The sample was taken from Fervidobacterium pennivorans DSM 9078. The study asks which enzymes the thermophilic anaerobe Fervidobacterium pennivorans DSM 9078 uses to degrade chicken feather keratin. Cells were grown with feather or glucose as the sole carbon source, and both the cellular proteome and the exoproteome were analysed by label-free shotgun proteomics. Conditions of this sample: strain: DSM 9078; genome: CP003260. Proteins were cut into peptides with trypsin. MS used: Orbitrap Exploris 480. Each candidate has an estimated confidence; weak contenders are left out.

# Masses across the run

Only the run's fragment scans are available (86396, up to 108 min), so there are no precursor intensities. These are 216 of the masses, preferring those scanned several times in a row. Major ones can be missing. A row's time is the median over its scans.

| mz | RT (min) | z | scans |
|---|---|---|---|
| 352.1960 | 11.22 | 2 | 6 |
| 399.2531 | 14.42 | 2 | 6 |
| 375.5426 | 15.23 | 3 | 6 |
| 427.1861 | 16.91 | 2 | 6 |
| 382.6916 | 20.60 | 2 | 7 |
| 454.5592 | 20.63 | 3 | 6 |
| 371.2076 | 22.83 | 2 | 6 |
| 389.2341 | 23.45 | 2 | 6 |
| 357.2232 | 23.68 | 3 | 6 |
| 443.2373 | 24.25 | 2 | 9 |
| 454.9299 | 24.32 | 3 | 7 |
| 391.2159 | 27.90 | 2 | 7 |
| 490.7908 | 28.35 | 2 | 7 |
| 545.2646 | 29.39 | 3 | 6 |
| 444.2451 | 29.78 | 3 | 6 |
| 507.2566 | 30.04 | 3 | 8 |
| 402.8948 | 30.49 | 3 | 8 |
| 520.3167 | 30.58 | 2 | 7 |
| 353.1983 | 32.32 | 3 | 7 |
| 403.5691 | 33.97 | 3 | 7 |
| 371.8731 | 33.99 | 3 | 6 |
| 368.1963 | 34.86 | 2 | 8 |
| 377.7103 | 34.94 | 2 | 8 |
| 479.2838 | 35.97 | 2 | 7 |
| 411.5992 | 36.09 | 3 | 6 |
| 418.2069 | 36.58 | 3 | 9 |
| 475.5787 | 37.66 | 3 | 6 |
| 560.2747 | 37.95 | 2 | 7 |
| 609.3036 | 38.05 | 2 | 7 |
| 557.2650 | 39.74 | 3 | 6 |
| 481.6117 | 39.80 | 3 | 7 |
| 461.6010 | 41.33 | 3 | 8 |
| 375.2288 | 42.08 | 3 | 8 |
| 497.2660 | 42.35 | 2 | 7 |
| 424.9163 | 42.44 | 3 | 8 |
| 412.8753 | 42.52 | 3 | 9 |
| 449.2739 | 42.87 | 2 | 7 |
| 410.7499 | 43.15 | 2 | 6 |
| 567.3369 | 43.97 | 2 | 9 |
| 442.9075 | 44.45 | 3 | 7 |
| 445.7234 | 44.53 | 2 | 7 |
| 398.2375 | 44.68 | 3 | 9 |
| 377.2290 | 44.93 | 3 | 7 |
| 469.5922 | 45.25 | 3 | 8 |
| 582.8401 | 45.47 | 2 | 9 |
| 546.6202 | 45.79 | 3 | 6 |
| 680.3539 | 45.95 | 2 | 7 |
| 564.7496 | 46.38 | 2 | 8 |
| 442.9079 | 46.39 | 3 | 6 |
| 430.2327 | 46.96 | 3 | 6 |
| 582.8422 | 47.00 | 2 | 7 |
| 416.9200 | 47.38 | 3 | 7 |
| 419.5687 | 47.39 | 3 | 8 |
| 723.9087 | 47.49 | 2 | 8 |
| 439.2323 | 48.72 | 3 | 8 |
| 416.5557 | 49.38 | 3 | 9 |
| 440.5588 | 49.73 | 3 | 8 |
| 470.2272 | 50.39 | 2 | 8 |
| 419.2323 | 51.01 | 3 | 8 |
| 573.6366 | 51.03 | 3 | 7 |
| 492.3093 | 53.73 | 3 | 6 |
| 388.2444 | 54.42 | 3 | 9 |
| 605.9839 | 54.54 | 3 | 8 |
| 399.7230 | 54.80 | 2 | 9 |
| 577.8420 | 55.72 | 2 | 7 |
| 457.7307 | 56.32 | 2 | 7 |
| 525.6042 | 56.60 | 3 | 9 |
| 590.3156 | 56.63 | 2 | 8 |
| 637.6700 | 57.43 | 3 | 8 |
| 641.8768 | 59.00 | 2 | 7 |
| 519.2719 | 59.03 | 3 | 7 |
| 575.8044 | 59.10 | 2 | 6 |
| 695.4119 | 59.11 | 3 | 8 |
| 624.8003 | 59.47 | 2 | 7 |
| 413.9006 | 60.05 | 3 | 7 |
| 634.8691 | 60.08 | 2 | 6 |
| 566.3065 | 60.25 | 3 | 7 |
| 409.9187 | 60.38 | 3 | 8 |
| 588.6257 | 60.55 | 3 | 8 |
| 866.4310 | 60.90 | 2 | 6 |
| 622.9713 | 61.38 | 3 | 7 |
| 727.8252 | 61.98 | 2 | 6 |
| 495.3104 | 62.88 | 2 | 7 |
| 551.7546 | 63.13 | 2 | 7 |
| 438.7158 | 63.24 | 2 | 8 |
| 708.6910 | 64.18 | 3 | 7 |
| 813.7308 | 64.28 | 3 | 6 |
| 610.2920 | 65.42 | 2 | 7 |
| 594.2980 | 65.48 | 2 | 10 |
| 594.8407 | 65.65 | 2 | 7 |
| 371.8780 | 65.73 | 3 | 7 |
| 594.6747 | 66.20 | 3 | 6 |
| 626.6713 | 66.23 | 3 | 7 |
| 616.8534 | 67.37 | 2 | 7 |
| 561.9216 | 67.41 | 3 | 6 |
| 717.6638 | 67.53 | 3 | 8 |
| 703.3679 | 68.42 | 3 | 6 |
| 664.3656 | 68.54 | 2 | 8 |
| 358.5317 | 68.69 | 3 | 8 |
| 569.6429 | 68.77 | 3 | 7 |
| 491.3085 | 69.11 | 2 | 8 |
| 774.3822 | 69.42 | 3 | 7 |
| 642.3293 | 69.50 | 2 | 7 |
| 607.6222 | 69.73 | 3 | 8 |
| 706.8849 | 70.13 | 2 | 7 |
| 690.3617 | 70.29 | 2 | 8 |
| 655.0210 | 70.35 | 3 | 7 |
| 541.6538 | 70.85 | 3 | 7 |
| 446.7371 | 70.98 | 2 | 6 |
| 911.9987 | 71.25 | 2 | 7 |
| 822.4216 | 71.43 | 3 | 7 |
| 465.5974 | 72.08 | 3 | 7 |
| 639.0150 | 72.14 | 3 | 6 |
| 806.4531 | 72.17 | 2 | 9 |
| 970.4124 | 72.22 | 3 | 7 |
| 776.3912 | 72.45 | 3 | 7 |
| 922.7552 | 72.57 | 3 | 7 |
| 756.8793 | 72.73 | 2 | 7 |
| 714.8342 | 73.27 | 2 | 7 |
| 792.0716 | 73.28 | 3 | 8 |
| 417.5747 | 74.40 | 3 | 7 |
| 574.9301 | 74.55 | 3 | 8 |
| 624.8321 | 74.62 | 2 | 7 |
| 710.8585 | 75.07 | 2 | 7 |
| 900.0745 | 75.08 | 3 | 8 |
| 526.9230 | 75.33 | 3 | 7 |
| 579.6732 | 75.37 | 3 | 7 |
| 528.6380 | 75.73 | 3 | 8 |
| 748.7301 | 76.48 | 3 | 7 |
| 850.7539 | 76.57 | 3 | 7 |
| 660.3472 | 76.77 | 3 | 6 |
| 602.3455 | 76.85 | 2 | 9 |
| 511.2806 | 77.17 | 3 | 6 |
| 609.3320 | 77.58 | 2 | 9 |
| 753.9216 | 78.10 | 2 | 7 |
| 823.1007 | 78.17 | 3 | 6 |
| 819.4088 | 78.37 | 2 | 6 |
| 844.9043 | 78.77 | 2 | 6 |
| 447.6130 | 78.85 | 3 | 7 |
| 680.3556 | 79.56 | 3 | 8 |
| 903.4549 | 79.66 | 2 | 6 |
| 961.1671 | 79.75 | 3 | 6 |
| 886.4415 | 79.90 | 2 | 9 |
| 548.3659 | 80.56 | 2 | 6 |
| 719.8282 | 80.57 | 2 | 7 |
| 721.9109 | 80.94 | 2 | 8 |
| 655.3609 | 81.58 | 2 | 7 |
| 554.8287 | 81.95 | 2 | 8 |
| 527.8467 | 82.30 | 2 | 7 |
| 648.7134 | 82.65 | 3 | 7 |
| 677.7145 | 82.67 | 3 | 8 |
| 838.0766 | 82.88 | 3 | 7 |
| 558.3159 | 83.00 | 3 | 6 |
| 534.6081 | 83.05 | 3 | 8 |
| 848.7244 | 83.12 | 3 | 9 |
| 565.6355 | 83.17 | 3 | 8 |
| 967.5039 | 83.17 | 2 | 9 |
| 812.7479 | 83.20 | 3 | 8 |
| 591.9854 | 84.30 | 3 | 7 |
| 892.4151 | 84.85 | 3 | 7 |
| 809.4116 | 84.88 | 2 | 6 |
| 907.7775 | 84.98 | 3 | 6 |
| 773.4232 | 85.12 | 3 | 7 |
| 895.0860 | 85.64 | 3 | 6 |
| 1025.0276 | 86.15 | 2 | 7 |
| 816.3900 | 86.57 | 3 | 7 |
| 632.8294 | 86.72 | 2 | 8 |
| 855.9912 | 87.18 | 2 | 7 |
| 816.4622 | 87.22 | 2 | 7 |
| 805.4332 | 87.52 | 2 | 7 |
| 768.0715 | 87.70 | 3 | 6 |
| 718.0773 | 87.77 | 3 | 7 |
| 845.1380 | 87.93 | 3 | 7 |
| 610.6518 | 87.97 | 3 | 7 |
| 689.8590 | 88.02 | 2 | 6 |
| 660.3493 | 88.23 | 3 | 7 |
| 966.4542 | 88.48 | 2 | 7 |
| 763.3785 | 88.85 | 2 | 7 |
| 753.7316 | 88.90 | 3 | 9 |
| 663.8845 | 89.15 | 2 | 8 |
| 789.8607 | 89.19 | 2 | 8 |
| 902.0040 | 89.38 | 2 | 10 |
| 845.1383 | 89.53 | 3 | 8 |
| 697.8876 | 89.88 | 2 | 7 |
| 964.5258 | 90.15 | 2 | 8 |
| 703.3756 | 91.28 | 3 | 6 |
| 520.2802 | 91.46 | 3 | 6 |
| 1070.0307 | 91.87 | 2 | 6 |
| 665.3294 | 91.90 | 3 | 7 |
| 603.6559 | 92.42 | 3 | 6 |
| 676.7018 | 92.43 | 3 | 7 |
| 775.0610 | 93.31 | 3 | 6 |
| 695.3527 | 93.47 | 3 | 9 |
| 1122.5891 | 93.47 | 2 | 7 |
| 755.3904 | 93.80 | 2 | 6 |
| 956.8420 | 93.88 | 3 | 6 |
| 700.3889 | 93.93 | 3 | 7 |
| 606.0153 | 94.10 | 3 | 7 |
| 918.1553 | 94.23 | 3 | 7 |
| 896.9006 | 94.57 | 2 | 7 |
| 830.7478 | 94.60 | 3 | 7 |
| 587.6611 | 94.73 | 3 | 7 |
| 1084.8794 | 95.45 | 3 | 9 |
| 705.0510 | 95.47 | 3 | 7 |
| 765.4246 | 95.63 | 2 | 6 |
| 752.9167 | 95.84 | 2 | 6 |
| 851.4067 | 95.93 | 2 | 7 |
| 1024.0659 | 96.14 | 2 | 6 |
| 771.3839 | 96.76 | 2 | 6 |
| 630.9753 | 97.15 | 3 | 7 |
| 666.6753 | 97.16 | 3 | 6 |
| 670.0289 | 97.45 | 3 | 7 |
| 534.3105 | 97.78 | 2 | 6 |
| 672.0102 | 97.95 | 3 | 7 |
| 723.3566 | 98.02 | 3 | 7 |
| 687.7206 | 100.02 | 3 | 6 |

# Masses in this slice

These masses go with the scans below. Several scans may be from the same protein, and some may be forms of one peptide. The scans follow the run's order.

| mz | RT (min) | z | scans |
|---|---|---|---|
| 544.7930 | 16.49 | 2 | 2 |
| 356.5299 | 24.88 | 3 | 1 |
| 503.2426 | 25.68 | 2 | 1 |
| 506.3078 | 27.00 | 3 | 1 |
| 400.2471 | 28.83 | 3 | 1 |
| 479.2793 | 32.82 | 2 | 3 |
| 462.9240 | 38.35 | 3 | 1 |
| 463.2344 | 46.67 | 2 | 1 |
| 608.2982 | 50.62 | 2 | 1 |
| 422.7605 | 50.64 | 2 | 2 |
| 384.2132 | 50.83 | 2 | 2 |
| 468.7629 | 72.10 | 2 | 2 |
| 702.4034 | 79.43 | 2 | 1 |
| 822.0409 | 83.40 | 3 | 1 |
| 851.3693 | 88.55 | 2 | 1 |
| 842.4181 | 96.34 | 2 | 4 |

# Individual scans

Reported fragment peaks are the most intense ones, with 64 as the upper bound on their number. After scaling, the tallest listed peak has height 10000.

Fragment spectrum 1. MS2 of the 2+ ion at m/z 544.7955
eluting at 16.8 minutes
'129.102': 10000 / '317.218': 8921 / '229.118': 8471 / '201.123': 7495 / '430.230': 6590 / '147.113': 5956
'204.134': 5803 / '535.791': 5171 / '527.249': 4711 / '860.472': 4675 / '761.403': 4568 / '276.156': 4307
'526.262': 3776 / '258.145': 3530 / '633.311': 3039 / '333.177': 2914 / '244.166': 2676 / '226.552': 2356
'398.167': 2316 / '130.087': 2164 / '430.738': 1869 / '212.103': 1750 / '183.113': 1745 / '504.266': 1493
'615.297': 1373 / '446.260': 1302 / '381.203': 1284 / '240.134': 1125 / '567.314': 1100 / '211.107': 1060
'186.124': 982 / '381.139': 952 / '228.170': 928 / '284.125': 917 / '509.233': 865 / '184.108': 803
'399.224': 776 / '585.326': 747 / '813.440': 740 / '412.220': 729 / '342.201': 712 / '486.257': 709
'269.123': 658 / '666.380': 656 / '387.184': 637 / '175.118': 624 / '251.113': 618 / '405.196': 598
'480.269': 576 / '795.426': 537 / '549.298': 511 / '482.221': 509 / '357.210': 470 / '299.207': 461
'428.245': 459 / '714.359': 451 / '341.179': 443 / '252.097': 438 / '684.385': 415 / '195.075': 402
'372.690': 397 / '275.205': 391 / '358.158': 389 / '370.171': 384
Annotated peaks:
m/z 129.102: y_1-H2O
m/z 130.087: y_1-NH3
m/z 147.113: y_1
m/z 201.123: a_2
m/z 211.107: b_2-H2O
m/z 228.170: VK internal
m/z 229.118: b_2
m/z 258.145: y_2-H2O
m/z 276.156: y_2
m/z 358.158: EVE internal
m/z 372.690: y_6-NH3²⁺
m/z 381.203: y_6²⁺
m/z 387.184: y_3-H2O
m/z 405.196: y_3
m/z 430.738: y_7²⁺
m/z 480.269: y_8²⁺
m/z 486.257: y_4-H2O
m/z 504.266: y_4
m/z 535.791: p-H2O²⁺
m/z 567.314: b_5-H2O
m/z 585.326: b_5
m/z 615.297: y_5-H2O
m/z 633.311: y_5
m/z 666.380: b_6-H2O
m/z 684.385: b_6
m/z 761.403: y_6
m/z 795.426: b_7-H2O
m/z 813.440: b_7
m/z 860.472: y_7
Peptide matches:
1. EVVKEVEEK 0.99

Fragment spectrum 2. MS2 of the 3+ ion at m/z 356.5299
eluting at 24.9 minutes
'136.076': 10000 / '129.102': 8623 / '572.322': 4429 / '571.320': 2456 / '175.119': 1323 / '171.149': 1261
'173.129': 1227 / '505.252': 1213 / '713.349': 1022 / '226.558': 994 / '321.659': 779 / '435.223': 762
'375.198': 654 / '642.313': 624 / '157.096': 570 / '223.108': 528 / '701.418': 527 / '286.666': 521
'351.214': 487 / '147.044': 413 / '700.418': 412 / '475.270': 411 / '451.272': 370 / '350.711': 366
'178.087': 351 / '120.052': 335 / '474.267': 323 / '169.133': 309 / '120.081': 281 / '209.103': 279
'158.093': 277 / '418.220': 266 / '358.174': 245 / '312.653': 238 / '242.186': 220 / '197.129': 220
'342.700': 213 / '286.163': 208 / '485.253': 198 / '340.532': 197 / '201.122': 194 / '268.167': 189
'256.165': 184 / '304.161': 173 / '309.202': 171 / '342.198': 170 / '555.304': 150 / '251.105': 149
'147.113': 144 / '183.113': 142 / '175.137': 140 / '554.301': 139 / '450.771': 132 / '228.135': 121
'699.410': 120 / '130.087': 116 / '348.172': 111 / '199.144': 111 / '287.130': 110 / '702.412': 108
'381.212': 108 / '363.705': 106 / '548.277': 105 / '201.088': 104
Annotated peaks:
m/z 158.093: y_1-NH3
m/z 171.149: a_2
m/z 175.119: y_1
m/z 199.144: b_2
m/z 256.165: b_3
m/z 312.653: y_5-H2O²⁺
m/z 321.659: y_5²⁺
m/z 348.172: y_6-H2O²⁺
m/z 418.220: y_3
m/z 435.223: y_8²⁺
m/z 505.252: y_4
m/z 642.313: y_5
m/z 713.349: y_6
Peptide matches:
1. VVGVAHSGWR 0.99

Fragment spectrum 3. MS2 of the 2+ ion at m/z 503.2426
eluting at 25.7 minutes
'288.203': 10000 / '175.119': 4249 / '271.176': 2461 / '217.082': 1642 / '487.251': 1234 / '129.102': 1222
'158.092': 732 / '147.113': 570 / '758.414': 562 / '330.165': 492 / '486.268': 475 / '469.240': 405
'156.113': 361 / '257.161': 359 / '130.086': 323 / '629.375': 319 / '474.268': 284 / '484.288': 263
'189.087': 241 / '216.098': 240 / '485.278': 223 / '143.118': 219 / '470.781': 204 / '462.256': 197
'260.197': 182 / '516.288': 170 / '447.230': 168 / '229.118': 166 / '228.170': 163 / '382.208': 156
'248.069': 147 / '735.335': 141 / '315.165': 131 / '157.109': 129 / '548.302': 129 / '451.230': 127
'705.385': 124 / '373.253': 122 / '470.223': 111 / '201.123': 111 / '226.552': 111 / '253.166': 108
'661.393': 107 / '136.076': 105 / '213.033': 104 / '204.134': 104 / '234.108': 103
Annotated peaks:
m/z 157.109: y_1-H2O
m/z 158.092: y_1-NH3
m/z 175.119: y_1
m/z 248.069: b_2
m/z 271.176: y_2-NH3
m/z 288.203: y_2
m/z 516.288: y_4
m/z 629.375: y_5
m/z 758.414: y_6
Peptide matches:
1. SC(+57.02)ELNNIR 0.95

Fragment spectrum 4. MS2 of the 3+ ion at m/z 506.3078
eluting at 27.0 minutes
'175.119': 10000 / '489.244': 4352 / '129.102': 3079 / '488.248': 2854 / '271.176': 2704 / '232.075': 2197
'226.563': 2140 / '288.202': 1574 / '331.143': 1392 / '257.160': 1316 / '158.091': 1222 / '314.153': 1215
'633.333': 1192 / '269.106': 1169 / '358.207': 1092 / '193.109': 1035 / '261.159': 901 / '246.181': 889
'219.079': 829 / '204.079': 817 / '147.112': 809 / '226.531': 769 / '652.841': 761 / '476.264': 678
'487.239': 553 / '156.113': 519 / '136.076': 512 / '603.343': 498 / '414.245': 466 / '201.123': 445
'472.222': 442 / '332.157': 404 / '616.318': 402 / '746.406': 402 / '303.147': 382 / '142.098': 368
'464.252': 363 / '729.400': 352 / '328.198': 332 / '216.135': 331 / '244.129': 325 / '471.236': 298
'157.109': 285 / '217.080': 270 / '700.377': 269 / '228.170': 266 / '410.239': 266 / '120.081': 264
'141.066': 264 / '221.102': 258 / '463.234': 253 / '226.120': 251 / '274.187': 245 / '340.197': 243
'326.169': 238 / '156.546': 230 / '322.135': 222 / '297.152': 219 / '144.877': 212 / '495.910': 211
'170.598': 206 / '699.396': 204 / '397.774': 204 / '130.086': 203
Annotated peaks: no assignments
Peptide matches: unknown

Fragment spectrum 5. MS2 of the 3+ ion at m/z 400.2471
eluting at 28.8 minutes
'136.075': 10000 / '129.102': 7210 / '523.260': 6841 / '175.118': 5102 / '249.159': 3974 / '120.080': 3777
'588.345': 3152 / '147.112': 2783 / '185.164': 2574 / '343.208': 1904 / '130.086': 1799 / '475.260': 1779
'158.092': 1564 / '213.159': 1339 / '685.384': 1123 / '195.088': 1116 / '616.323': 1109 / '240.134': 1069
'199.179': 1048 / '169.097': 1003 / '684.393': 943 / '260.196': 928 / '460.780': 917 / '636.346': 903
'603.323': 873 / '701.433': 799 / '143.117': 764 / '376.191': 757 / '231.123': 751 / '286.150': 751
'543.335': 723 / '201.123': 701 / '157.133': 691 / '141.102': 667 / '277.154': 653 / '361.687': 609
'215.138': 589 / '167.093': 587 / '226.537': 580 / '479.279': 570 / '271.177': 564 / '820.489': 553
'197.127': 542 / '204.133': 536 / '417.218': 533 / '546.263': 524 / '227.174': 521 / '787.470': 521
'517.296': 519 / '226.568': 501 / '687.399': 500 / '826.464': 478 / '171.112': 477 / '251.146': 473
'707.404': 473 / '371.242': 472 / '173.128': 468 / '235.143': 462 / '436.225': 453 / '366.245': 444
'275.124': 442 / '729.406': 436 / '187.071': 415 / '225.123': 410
Annotated peaks:
m/z 129.102: y_1-H2O
m/z 130.086: y_1-NH3
m/z 136.075: imm Y
m/z 147.112: y_1
m/z 260.196: y_2
m/z 479.279: y_8²⁺
m/z 543.335: y_9²⁺
m/z 707.404: y_6
m/z 820.489: y_7
m/z 826.464: b_7
Peptide matches:
1. IKHIGNYLLK 0.75
2. IKHIGNYILK 0.25
Leucine and isoleucine cannot be told apart here.

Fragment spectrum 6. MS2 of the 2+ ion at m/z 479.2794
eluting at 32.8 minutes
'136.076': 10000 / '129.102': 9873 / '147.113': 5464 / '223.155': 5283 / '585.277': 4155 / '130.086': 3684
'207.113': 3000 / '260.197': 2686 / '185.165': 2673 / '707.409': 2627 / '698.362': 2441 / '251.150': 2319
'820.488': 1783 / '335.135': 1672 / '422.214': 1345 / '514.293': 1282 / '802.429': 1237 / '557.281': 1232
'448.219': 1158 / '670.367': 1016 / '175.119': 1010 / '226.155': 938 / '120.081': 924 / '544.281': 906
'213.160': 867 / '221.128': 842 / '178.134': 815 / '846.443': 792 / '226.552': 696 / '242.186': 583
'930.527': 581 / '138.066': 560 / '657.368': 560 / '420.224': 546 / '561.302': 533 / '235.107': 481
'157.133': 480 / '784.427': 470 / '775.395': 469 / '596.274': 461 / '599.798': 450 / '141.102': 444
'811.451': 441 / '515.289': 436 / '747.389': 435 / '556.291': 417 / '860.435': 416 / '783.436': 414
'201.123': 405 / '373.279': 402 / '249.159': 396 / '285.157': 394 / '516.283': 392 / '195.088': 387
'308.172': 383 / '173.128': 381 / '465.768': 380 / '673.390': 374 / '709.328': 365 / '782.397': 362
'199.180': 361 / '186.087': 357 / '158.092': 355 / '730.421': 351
Annotated peaks:
m/z 129.102: y_1-H2O
m/z 130.086: y_1-NH3
m/z 136.076: imm Y
m/z 147.113: y_1
m/z 223.155: a_2
m/z 242.186: y_2-H2O
m/z 251.150: b_2
m/z 260.197: y_2
m/z 285.157: IGN internal
m/z 308.172: b_3
m/z 335.135: GNY internal
m/z 373.279: y_3
m/z 422.214: b_4
m/z 448.219: IGNY internal
m/z 557.281: a_5
m/z 585.277: b_5
m/z 670.367: a_6
m/z 698.362: b_6
m/z 707.409: y_6
m/z 811.451: b_7
m/z 820.488: y_7
Peptide matches:
1. HIGNYLLK 0.75
2. HIGNYILK 0.25
Leucine and isoleucine cannot be told apart here.

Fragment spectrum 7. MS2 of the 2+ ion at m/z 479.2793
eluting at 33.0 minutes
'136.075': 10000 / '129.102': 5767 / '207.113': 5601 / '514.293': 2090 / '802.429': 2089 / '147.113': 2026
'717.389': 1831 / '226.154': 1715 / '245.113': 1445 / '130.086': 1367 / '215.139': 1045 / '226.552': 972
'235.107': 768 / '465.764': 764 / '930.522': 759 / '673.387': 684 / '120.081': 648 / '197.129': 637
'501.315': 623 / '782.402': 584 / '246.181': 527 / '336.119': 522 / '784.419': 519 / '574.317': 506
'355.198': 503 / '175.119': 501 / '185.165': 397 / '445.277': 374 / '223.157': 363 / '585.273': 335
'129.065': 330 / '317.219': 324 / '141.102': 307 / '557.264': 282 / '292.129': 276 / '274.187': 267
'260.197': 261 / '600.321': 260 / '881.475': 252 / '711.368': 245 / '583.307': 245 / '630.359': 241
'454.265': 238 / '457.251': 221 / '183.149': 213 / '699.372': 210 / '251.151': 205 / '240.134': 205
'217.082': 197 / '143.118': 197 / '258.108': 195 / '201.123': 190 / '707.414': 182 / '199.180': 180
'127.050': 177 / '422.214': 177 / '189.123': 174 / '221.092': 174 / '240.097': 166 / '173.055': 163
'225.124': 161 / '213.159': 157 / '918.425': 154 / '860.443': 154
Annotated peaks:
m/z 129.102: y_1-H2O
m/z 130.086: y_1-NH3
m/z 136.075: imm Y
m/z 147.113: y_1
m/z 223.157: a_2
m/z 251.151: b_2
m/z 260.197: y_2
m/z 422.214: b_4
m/z 585.273: b_5
m/z 707.414: y_6
Peptide matches:
1. HIGNYLLK 0.75
2. HIGNYILK 0.20
Leucine and isoleucine cannot be told apart here.

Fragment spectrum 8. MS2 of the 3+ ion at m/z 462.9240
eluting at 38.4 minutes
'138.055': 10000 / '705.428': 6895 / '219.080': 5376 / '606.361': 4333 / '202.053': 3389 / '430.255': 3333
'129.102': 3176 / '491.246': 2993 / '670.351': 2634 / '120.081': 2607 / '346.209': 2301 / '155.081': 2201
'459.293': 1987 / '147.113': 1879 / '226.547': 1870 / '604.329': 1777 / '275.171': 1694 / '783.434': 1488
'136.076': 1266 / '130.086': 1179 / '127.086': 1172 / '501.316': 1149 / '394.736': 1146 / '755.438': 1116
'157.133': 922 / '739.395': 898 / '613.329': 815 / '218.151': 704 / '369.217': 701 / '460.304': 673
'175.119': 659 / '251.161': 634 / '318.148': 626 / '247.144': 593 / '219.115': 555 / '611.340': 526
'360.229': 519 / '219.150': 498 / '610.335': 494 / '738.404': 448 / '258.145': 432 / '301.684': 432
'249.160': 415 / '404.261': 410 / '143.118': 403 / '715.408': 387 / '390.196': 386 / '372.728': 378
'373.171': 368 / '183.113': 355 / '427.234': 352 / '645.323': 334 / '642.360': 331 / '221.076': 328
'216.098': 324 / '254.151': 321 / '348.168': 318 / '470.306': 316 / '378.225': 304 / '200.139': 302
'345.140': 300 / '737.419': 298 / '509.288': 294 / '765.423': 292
Annotated peaks:
m/z 127.086: b_2-NH3²⁺
m/z 129.102: y_1-H2O
m/z 130.086: y_1-NH3
m/z 147.113: y_1
m/z 258.145: y_2-H2O
m/z 373.171: y_3-NH3
m/z 390.196: y_3
m/z 491.246: y_4
m/z 604.329: y_5
m/z 613.329: b_5
m/z 642.360: a_6
m/z 670.351: b_6
m/z 755.438: a_7
m/z 765.423: b_7-H2O
m/z 783.434: b_7
Peptide matches:
1. LREVDGLITNEK 0.99
Probable second peptide in the scan: AM(+15.99)VFLAGAK (2+, m/z 462.25): y_2 218.151, b_2 219.080, y_3 275.171, b_3 318.148, y_4 346.209, y_5 459.293, y_6 606.361, y_7 705.428

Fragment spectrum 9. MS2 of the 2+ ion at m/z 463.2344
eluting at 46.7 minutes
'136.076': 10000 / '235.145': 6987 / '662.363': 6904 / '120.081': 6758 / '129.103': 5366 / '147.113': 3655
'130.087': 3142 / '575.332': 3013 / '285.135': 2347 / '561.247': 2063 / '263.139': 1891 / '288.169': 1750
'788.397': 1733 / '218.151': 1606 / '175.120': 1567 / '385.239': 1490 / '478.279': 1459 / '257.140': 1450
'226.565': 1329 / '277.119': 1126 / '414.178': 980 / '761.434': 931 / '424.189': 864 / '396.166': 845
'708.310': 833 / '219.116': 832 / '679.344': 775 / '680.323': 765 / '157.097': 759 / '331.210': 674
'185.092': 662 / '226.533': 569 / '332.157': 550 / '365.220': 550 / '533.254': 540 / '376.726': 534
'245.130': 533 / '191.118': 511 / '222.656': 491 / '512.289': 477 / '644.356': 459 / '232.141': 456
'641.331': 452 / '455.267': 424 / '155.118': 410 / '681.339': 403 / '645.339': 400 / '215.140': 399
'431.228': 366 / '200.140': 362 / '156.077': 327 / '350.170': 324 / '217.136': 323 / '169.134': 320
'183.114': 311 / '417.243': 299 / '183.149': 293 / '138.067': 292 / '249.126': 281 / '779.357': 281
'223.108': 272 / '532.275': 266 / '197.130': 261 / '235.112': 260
Annotated peaks:
m/z 120.081: imm F
m/z 129.103: y_1-H2O
m/z 130.087: y_1-NH3
m/z 147.113: y_1
m/z 200.140: y_2-H2O
m/z 218.151: y_2
m/z 257.140: a_2
m/z 285.135: b_2
m/z 365.220: y_3
m/z 396.166: b_3-H2O
m/z 414.178: b_3
m/z 424.189: FEF internal
m/z 512.289: y_4
m/z 533.254: a_4
m/z 561.247: b_4
m/z 641.331: y_5
m/z 680.323: a_5
m/z 708.310: b_5
m/z 779.357: b_6
m/z 788.397: y_6
Peptide matches:
1. HFEFFAK 0.90

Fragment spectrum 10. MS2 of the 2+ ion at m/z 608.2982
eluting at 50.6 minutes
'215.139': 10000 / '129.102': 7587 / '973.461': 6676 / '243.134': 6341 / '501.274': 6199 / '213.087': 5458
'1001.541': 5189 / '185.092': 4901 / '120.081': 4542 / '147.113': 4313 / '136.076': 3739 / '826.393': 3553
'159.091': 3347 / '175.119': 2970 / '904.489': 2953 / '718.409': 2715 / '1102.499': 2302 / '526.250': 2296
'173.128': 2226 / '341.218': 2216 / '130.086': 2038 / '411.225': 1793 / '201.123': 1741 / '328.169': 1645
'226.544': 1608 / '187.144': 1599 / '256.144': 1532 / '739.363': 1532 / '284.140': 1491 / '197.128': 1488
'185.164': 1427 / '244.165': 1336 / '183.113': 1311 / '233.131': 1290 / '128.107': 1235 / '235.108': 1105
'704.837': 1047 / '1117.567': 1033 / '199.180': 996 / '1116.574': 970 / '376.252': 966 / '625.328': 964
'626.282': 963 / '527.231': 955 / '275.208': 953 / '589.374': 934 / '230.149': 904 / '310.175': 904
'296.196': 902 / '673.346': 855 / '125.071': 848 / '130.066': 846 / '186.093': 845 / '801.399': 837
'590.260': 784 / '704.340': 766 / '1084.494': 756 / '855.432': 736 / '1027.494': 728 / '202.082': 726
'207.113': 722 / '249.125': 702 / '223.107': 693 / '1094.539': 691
Annotated peaks:
m/z 120.081: imm F
m/z 129.102: y_1-H2O
m/z 130.086: y_1-NH3
m/z 136.076: imm Y
m/z 147.113: y_1
m/z 215.139: a_2
m/z 243.134: b_2
m/z 310.175: y_2
m/z 411.225: y_3
m/z 526.250: y_4
m/z 739.363: y_6
m/z 826.393: y_7
m/z 973.461: y_8
m/z 1084.494: y_9-H2O
m/z 1102.499: y_9
Peptide matches:
1. IEFSNVDTYK 0.99

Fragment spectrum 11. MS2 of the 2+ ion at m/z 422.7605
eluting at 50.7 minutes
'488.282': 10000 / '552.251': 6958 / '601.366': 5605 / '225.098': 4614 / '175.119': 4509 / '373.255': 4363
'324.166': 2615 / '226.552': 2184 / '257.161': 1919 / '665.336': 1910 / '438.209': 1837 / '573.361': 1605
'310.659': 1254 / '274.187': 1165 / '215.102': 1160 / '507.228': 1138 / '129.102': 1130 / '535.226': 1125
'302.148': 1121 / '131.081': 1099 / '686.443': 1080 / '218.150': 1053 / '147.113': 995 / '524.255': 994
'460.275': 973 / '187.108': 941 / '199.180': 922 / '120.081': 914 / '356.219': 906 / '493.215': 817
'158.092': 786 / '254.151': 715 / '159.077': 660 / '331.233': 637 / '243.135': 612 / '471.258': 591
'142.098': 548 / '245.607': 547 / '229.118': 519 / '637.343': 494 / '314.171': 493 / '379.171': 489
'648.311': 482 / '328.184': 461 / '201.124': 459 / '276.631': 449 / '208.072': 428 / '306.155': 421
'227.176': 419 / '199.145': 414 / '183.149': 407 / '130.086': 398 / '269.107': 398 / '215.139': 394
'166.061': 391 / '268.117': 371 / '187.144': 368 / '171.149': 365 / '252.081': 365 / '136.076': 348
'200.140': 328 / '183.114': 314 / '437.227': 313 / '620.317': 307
Annotated peaks:
m/z 129.102: y_1-H2O
m/z 130.086: y_1-NH3
m/z 131.081: a_2
m/z 147.113: y_1
m/z 159.077: b_2
m/z 200.140: y_2-H2O
m/z 201.124: y_2-NH3
m/z 218.150: y_2
m/z 254.151: b_3-H2O
m/z 331.233: y_3
m/z 460.275: y_4
m/z 573.361: y_5
m/z 686.443: y_6
Peptide matches:
1. GTLLEIAK 0.90
Probable second peptide in the scan: SHVNNLLDVVR (3+, m/z 422.57): y_1 175.119, b_2 225.098, y_2 274.187, b_3 324.166, y_3 373.255, b_4 438.209, y_4 488.282, b_5 552.251, y_5 601.366, b_6 665.336

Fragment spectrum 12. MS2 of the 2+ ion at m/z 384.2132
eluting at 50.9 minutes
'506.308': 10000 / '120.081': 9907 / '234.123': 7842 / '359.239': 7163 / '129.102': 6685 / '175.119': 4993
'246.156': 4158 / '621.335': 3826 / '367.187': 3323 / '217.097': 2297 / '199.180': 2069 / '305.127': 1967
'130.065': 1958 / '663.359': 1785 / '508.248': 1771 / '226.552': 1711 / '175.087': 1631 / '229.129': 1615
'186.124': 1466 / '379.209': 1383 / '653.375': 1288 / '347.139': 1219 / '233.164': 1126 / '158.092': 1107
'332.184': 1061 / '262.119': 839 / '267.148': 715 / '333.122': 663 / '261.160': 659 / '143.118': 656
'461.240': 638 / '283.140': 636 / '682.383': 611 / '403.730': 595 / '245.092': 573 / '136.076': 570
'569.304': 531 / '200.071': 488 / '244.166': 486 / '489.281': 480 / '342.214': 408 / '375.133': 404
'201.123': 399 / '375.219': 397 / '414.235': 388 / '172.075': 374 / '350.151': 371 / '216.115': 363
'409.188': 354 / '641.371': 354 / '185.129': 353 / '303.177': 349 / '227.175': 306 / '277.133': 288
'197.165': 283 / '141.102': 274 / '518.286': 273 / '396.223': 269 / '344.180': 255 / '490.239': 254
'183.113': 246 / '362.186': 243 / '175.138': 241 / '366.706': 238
Annotated peaks: no assignments
Peptide matches: not identified

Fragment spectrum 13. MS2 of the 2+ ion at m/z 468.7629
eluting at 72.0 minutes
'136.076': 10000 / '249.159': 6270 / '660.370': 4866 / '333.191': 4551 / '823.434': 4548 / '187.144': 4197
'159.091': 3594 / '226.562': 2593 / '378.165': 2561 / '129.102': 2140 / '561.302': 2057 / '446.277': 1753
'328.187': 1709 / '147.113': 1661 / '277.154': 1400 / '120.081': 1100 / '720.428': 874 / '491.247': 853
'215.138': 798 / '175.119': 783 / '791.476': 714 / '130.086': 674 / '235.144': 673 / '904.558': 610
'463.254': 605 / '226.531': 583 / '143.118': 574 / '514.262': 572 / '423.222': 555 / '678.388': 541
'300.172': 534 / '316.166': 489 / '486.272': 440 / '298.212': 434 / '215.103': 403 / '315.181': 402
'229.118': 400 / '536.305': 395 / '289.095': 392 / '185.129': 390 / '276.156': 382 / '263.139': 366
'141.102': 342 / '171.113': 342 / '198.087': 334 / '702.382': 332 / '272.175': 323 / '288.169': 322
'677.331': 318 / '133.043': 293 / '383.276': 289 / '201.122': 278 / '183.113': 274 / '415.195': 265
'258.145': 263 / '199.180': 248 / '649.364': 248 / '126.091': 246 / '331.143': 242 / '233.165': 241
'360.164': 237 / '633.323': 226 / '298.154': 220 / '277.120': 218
Annotated peaks:
m/z 129.102: y_1-H2O
m/z 130.086: y_1-NH3
m/z 136.076: imm Y
m/z 147.113: y_1
m/z 159.091: imm W
m/z 201.122: DL-CO internal
m/z 215.103: VD internal
m/z 229.118: DL internal
m/z 235.144: YV-CO internal
m/z 249.159: a_2
m/z 263.139: YV internal
m/z 272.175: LW-CO internal
m/z 277.154: b_2
m/z 300.172: LW internal
m/z 315.181: y_2-H2O
m/z 316.166: y_2-NH3
m/z 328.187: VDL internal
m/z 333.191: y_2
m/z 378.165: YVD internal
m/z 415.195: DLW internal
m/z 446.277: y_3
m/z 463.254: a_4
m/z 491.247: b_4
m/z 514.262: VDLW internal
m/z 561.302: y_4
m/z 660.370: y_5
m/z 823.434: y_6
Peptide matches:
1. IYVDLWK 0.99
Probable second peptide in the scan: IGC(+57.02)AVIIEVFKR (3+, m/z 468.94): b_2 171.113, y_1 175.119, b_3 331.143, y_5 678.388, y_6 791.476, y_7 904.558

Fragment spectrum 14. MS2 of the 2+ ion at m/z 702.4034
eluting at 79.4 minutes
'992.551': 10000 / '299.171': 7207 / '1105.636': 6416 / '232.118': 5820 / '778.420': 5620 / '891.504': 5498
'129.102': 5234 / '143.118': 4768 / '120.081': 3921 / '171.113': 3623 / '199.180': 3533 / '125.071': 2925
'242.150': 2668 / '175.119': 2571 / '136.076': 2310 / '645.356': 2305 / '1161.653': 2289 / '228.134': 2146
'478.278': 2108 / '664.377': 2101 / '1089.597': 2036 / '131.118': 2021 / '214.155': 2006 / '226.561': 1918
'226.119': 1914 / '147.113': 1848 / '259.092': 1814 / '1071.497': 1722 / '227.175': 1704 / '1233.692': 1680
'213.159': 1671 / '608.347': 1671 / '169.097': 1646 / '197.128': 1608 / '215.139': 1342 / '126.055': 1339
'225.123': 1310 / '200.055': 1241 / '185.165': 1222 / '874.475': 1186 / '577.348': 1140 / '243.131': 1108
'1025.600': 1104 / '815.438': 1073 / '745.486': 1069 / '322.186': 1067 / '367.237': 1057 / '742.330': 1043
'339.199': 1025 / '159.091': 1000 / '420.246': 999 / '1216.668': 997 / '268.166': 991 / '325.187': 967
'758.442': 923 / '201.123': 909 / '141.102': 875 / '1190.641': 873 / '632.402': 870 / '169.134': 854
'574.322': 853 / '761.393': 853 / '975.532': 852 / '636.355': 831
Annotated peaks:
m/z 120.081: imm F
m/z 143.118: a_2
m/z 171.113: b_2
m/z 175.119: y_1
m/z 197.128: LT-H2O internal
m/z 214.155: QL-CO internal
m/z 215.139: LT internal
m/z 228.134: VQ internal
m/z 242.150: QL internal
m/z 299.171: b_3
m/z 322.186: y_2
m/z 478.278: y_4
m/z 577.348: y_5
m/z 608.347: y_11-H2O²⁺
m/z 664.377: y_6
m/z 761.393: y_7-NH3
m/z 778.420: y_7
m/z 874.475: y_8-NH3
m/z 891.504: y_8
m/z 975.532: y_9-NH3
m/z 992.551: y_9
m/z 1105.636: y_10
m/z 1216.668: y_11-NH3
m/z 1233.692: y_11
Peptide matches:
1. AVQLTLNSVGVFR 0.99

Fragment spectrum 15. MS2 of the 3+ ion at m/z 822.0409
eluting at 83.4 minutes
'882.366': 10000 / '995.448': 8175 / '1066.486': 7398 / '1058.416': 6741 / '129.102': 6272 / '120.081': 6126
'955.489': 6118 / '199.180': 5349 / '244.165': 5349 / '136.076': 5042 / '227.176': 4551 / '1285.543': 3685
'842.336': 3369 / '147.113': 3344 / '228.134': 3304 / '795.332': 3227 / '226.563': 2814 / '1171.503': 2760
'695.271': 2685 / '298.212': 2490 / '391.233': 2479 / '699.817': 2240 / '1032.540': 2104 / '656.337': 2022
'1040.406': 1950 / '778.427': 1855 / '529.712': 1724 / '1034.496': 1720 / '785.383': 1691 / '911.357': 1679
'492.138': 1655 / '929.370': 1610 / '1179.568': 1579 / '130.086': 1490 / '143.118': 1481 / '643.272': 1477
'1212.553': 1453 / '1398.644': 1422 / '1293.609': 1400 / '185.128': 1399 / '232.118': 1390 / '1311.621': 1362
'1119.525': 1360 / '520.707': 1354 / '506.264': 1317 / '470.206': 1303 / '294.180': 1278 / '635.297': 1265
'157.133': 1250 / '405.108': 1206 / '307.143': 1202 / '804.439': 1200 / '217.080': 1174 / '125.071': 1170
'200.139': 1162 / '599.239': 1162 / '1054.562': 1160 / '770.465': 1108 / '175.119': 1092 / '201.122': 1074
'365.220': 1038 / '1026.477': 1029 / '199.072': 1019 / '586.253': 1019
Annotated peaks:
m/z 120.081: imm F
m/z 129.102: y_1-H2O
m/z 130.086: y_1-NH3
m/z 147.113: y_1
m/z 157.133: LA-CO internal
m/z 185.128: LA internal
m/z 199.072: SE-H2O internal
m/z 200.139: LN-CO internal
m/z 201.122: IS internal
m/z 217.080: SE internal
m/z 228.134: LN internal
m/z 244.165: y_2
m/z 298.212: LAI internal
m/z 391.233: y_3
m/z 405.108: C(+57.02)ED internal
m/z 492.138: SC(+57.02)ED internal
m/z 506.264: y_4
m/z 520.707: b_9-H2O²⁺
m/z 529.712: b_9²⁺
m/z 586.253: b_10²⁺
m/z 635.297: y_5
m/z 643.272: b_11²⁺
m/z 695.271: b_6
m/z 699.817: b_12²⁺
m/z 795.332: y_6
m/z 842.336: b_7
m/z 882.366: y_7
m/z 911.357: b_8-H2O
m/z 929.370: b_8
m/z 995.448: y_8
m/z 1040.406: b_9-H2O
m/z 1058.416: b_9
m/z 1066.486: y_9
m/z 1171.503: b_10
m/z 1179.568: y_10
m/z 1285.543: b_11
m/z 1293.609: y_11
Peptide matches:
1. NEEHNAFSELNLAISC(+57.02)EDFPK 0.99
Probable second peptide in the scan: FKNPAIVYMNNDVGLEGYAAFK (3+, m/z 821.08): y_2 294.180, y_3 365.220, y_6 656.337, y_7 785.383, y_9 955.489, y_10 1054.562

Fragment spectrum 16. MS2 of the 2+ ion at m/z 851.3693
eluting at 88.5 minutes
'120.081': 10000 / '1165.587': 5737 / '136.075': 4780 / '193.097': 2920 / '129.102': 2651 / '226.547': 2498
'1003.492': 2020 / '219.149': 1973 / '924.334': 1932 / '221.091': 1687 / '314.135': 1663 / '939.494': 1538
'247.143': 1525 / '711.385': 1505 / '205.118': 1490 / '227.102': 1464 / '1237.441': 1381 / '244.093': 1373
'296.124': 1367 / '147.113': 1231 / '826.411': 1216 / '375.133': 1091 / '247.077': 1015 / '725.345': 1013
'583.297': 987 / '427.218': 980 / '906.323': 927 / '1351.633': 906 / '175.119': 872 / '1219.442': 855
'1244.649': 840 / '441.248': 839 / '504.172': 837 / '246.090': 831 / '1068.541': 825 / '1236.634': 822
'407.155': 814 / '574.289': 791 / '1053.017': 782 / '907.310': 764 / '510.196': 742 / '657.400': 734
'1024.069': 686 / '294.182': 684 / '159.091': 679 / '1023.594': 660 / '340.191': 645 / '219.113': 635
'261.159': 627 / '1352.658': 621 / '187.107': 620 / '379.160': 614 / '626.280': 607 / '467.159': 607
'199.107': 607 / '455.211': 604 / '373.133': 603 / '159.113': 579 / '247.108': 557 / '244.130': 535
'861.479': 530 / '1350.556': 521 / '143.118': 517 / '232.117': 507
Annotated peaks:
m/z 120.081: imm F
m/z 187.107: y_2-H2O
m/z 205.118: y_2
m/z 246.090: b_2
m/z 296.124: SEP-H2O internal
m/z 314.135: SEP internal
m/z 373.133: NEE internal
m/z 375.133: b_3
m/z 427.218: PSEI internal
m/z 504.172: b_4
m/z 574.289: PSEIF internal
m/z 906.323: b_8-H2O
m/z 907.310: b_8-NH3
m/z 924.334: b_8
m/z 1219.442: b_11-H2O
m/z 1350.556: b_12
Peptide matches:
1. MNEEFGSEPSEIFVS 0.90

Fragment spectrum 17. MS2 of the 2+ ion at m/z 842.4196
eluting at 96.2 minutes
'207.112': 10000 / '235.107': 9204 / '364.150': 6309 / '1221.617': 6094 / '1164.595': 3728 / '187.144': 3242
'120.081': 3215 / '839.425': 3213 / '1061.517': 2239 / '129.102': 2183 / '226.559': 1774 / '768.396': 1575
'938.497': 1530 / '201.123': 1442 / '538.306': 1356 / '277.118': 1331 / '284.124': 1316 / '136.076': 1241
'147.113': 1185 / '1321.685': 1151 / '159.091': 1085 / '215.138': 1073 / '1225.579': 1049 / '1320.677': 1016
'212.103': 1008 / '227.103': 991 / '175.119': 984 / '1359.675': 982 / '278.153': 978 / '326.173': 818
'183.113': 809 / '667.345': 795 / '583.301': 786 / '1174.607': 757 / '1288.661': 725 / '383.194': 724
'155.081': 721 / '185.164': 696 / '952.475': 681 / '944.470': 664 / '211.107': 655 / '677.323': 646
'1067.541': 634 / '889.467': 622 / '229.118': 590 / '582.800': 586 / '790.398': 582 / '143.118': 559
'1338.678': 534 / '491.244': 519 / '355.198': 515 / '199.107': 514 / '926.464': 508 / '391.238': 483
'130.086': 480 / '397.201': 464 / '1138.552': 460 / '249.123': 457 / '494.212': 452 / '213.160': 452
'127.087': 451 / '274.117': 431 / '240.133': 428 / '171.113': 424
Annotated peaks:
m/z 120.081: imm F
m/z 127.087: GP-CO internal
m/z 129.102: y_1-H2O
m/z 130.086: y_1-NH3
m/z 143.118: VA-CO internal
m/z 147.113: y_1
m/z 155.081: GP internal
m/z 171.113: VA internal
m/z 199.107: PE-CO internal
m/z 201.123: EV-CO internal
m/z 207.112: a_2
m/z 211.107: EV-H2O internal
m/z 227.103: PE internal
m/z 229.118: EV internal
m/z 235.107: b_2
m/z 249.123: FE-CO internal
m/z 277.118: FE internal
m/z 278.153: y_2
m/z 284.124: GPE internal
m/z 326.173: PEV internal
m/z 364.150: b_3
m/z 383.194: EVGP internal
m/z 391.238: y_3
m/z 538.306: y_4
m/z 582.800: y_10²⁺
m/z 583.301: y_10²⁺ isotope
m/z 667.345: y_5
m/z 768.396: y_6
m/z 790.398: y_14-NH3²⁺
m/z 839.425: y_7
m/z 938.497: y_8
m/z 1067.541: y_9
m/z 1164.595: y_10
m/z 1221.617: y_11
m/z 1320.677: y_12
m/z 1321.685: y_12 isotope
Peptide matches:
1. SFEVGPEVATEFLMK 0.99

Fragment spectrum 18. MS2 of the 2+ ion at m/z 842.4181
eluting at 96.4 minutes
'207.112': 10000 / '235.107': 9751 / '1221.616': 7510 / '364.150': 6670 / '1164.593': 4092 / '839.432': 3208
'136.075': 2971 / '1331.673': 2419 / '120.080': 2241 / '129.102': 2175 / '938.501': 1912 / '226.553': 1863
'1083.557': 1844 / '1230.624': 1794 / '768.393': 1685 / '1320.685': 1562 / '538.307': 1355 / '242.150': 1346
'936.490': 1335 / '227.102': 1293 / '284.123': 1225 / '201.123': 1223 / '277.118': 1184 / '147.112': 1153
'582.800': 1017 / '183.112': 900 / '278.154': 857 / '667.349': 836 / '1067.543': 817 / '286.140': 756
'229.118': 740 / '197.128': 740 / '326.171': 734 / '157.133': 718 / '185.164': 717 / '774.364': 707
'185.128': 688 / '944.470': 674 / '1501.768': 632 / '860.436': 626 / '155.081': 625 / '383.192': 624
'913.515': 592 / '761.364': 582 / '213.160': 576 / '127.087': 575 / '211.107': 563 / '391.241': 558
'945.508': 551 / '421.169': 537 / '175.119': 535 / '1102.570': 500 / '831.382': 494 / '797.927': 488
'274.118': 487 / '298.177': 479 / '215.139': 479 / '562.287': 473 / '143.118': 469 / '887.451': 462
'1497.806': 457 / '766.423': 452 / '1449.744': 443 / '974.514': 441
Same precursor as scan 17 and at about the same time. Recurring here: that scan's y_6, y_7, y_8, y_9, y_10, y_10²⁺, y_11 and y_12.
Annotated peaks:
m/z 120.080: imm F
m/z 127.087: GP-CO internal
m/z 129.102: y_1-H2O
m/z 147.112: y_1
m/z 155.081: GP internal
m/z 201.123: EV-CO internal
m/z 207.112: a_2
m/z 211.107: EV-H2O internal
m/z 227.102: PE internal
m/z 229.118: EV internal
m/z 235.107: b_2
m/z 277.118: FE internal
m/z 278.154: y_2
m/z 284.123: GPE internal
m/z 286.140: EVG internal
m/z 326.171: PEV internal
m/z 364.150: b_3
m/z 383.192: EVGP internal
m/z 391.241: y_3
m/z 538.307: y_4
m/z 582.800: y_10²⁺
m/z 667.349: y_5
m/z 768.393: y_6
m/z 839.432: y_7
m/z 938.501: y_8
m/z 1067.543: y_9
m/z 1164.593: y_10
m/z 1221.616: y_11
m/z 1320.685: y_12
Peptide matches:
1. SFEVGPEVATEFLMK 0.99

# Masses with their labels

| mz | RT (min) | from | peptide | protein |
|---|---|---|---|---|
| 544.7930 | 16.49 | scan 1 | EVVKEVEEK | Purine nucleoside phosphorylase (H9UAY0) |
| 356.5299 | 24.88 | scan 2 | VVGVAHSGWR | Purine nucleoside phosphorylase (H9UAY0) |
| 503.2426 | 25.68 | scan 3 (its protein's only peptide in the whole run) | SC(+57.02)ELNNIR | N-acetylglucosamine 6-phosphate deacetylase (H9UC90) (rests on one peptide) |
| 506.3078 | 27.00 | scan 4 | unlabelled | - |
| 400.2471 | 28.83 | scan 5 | IKHIGNYLLK (I or L uncertain) | Purine nucleoside phosphorylase (H9UAY0) |
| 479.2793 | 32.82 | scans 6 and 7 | HIGNYLLK (I or L uncertain) | Purine nucleoside phosphorylase (H9UAY0) |
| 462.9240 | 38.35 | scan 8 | LREVDGLITNEK | Purine nucleoside phosphorylase (H9UAY0) |
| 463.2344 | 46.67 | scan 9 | HFEFFAK | Purine nucleoside phosphorylase (H9UAY0) |
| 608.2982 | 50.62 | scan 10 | IEFSNVDTYK | Purine nucleoside phosphorylase (H9UAY0) |
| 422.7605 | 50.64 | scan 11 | GTLLEIAK | Purine nucleoside phosphorylase (H9UAY0) |
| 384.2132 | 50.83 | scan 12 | unlabelled | - |
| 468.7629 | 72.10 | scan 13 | IYVDLWK | Purine nucleoside phosphorylase (H9UAY0) |
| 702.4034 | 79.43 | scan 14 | AVQLTLNSVGVFR | Purine nucleoside phosphorylase (H9UAY0) |
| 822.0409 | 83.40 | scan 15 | NEEHNAFSELNLAISC(+57.02)EDFPK | Purine nucleoside phosphorylase (H9UAY0) |
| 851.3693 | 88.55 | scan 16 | MNEEFGSEPSEIFVS | Purine nucleoside phosphorylase (H9UAY0) |
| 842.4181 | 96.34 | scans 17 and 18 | SFEVGPEVATEFLMK | Purine nucleoside phosphorylase (H9UAY0) |

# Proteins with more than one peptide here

- Scans 1, 2, 5, 6, 7, 8, 9, 10, 11, 13, 14, 15, 16, 17 and 18: 13 peptides of Purine nucleoside phosphorylase (Ferpe_0535, H9UAY0). These scans cover residues 4-13, 44-71, 108-119, 142-159, 165-179, 188-202 and 206-244 of its 269 residues.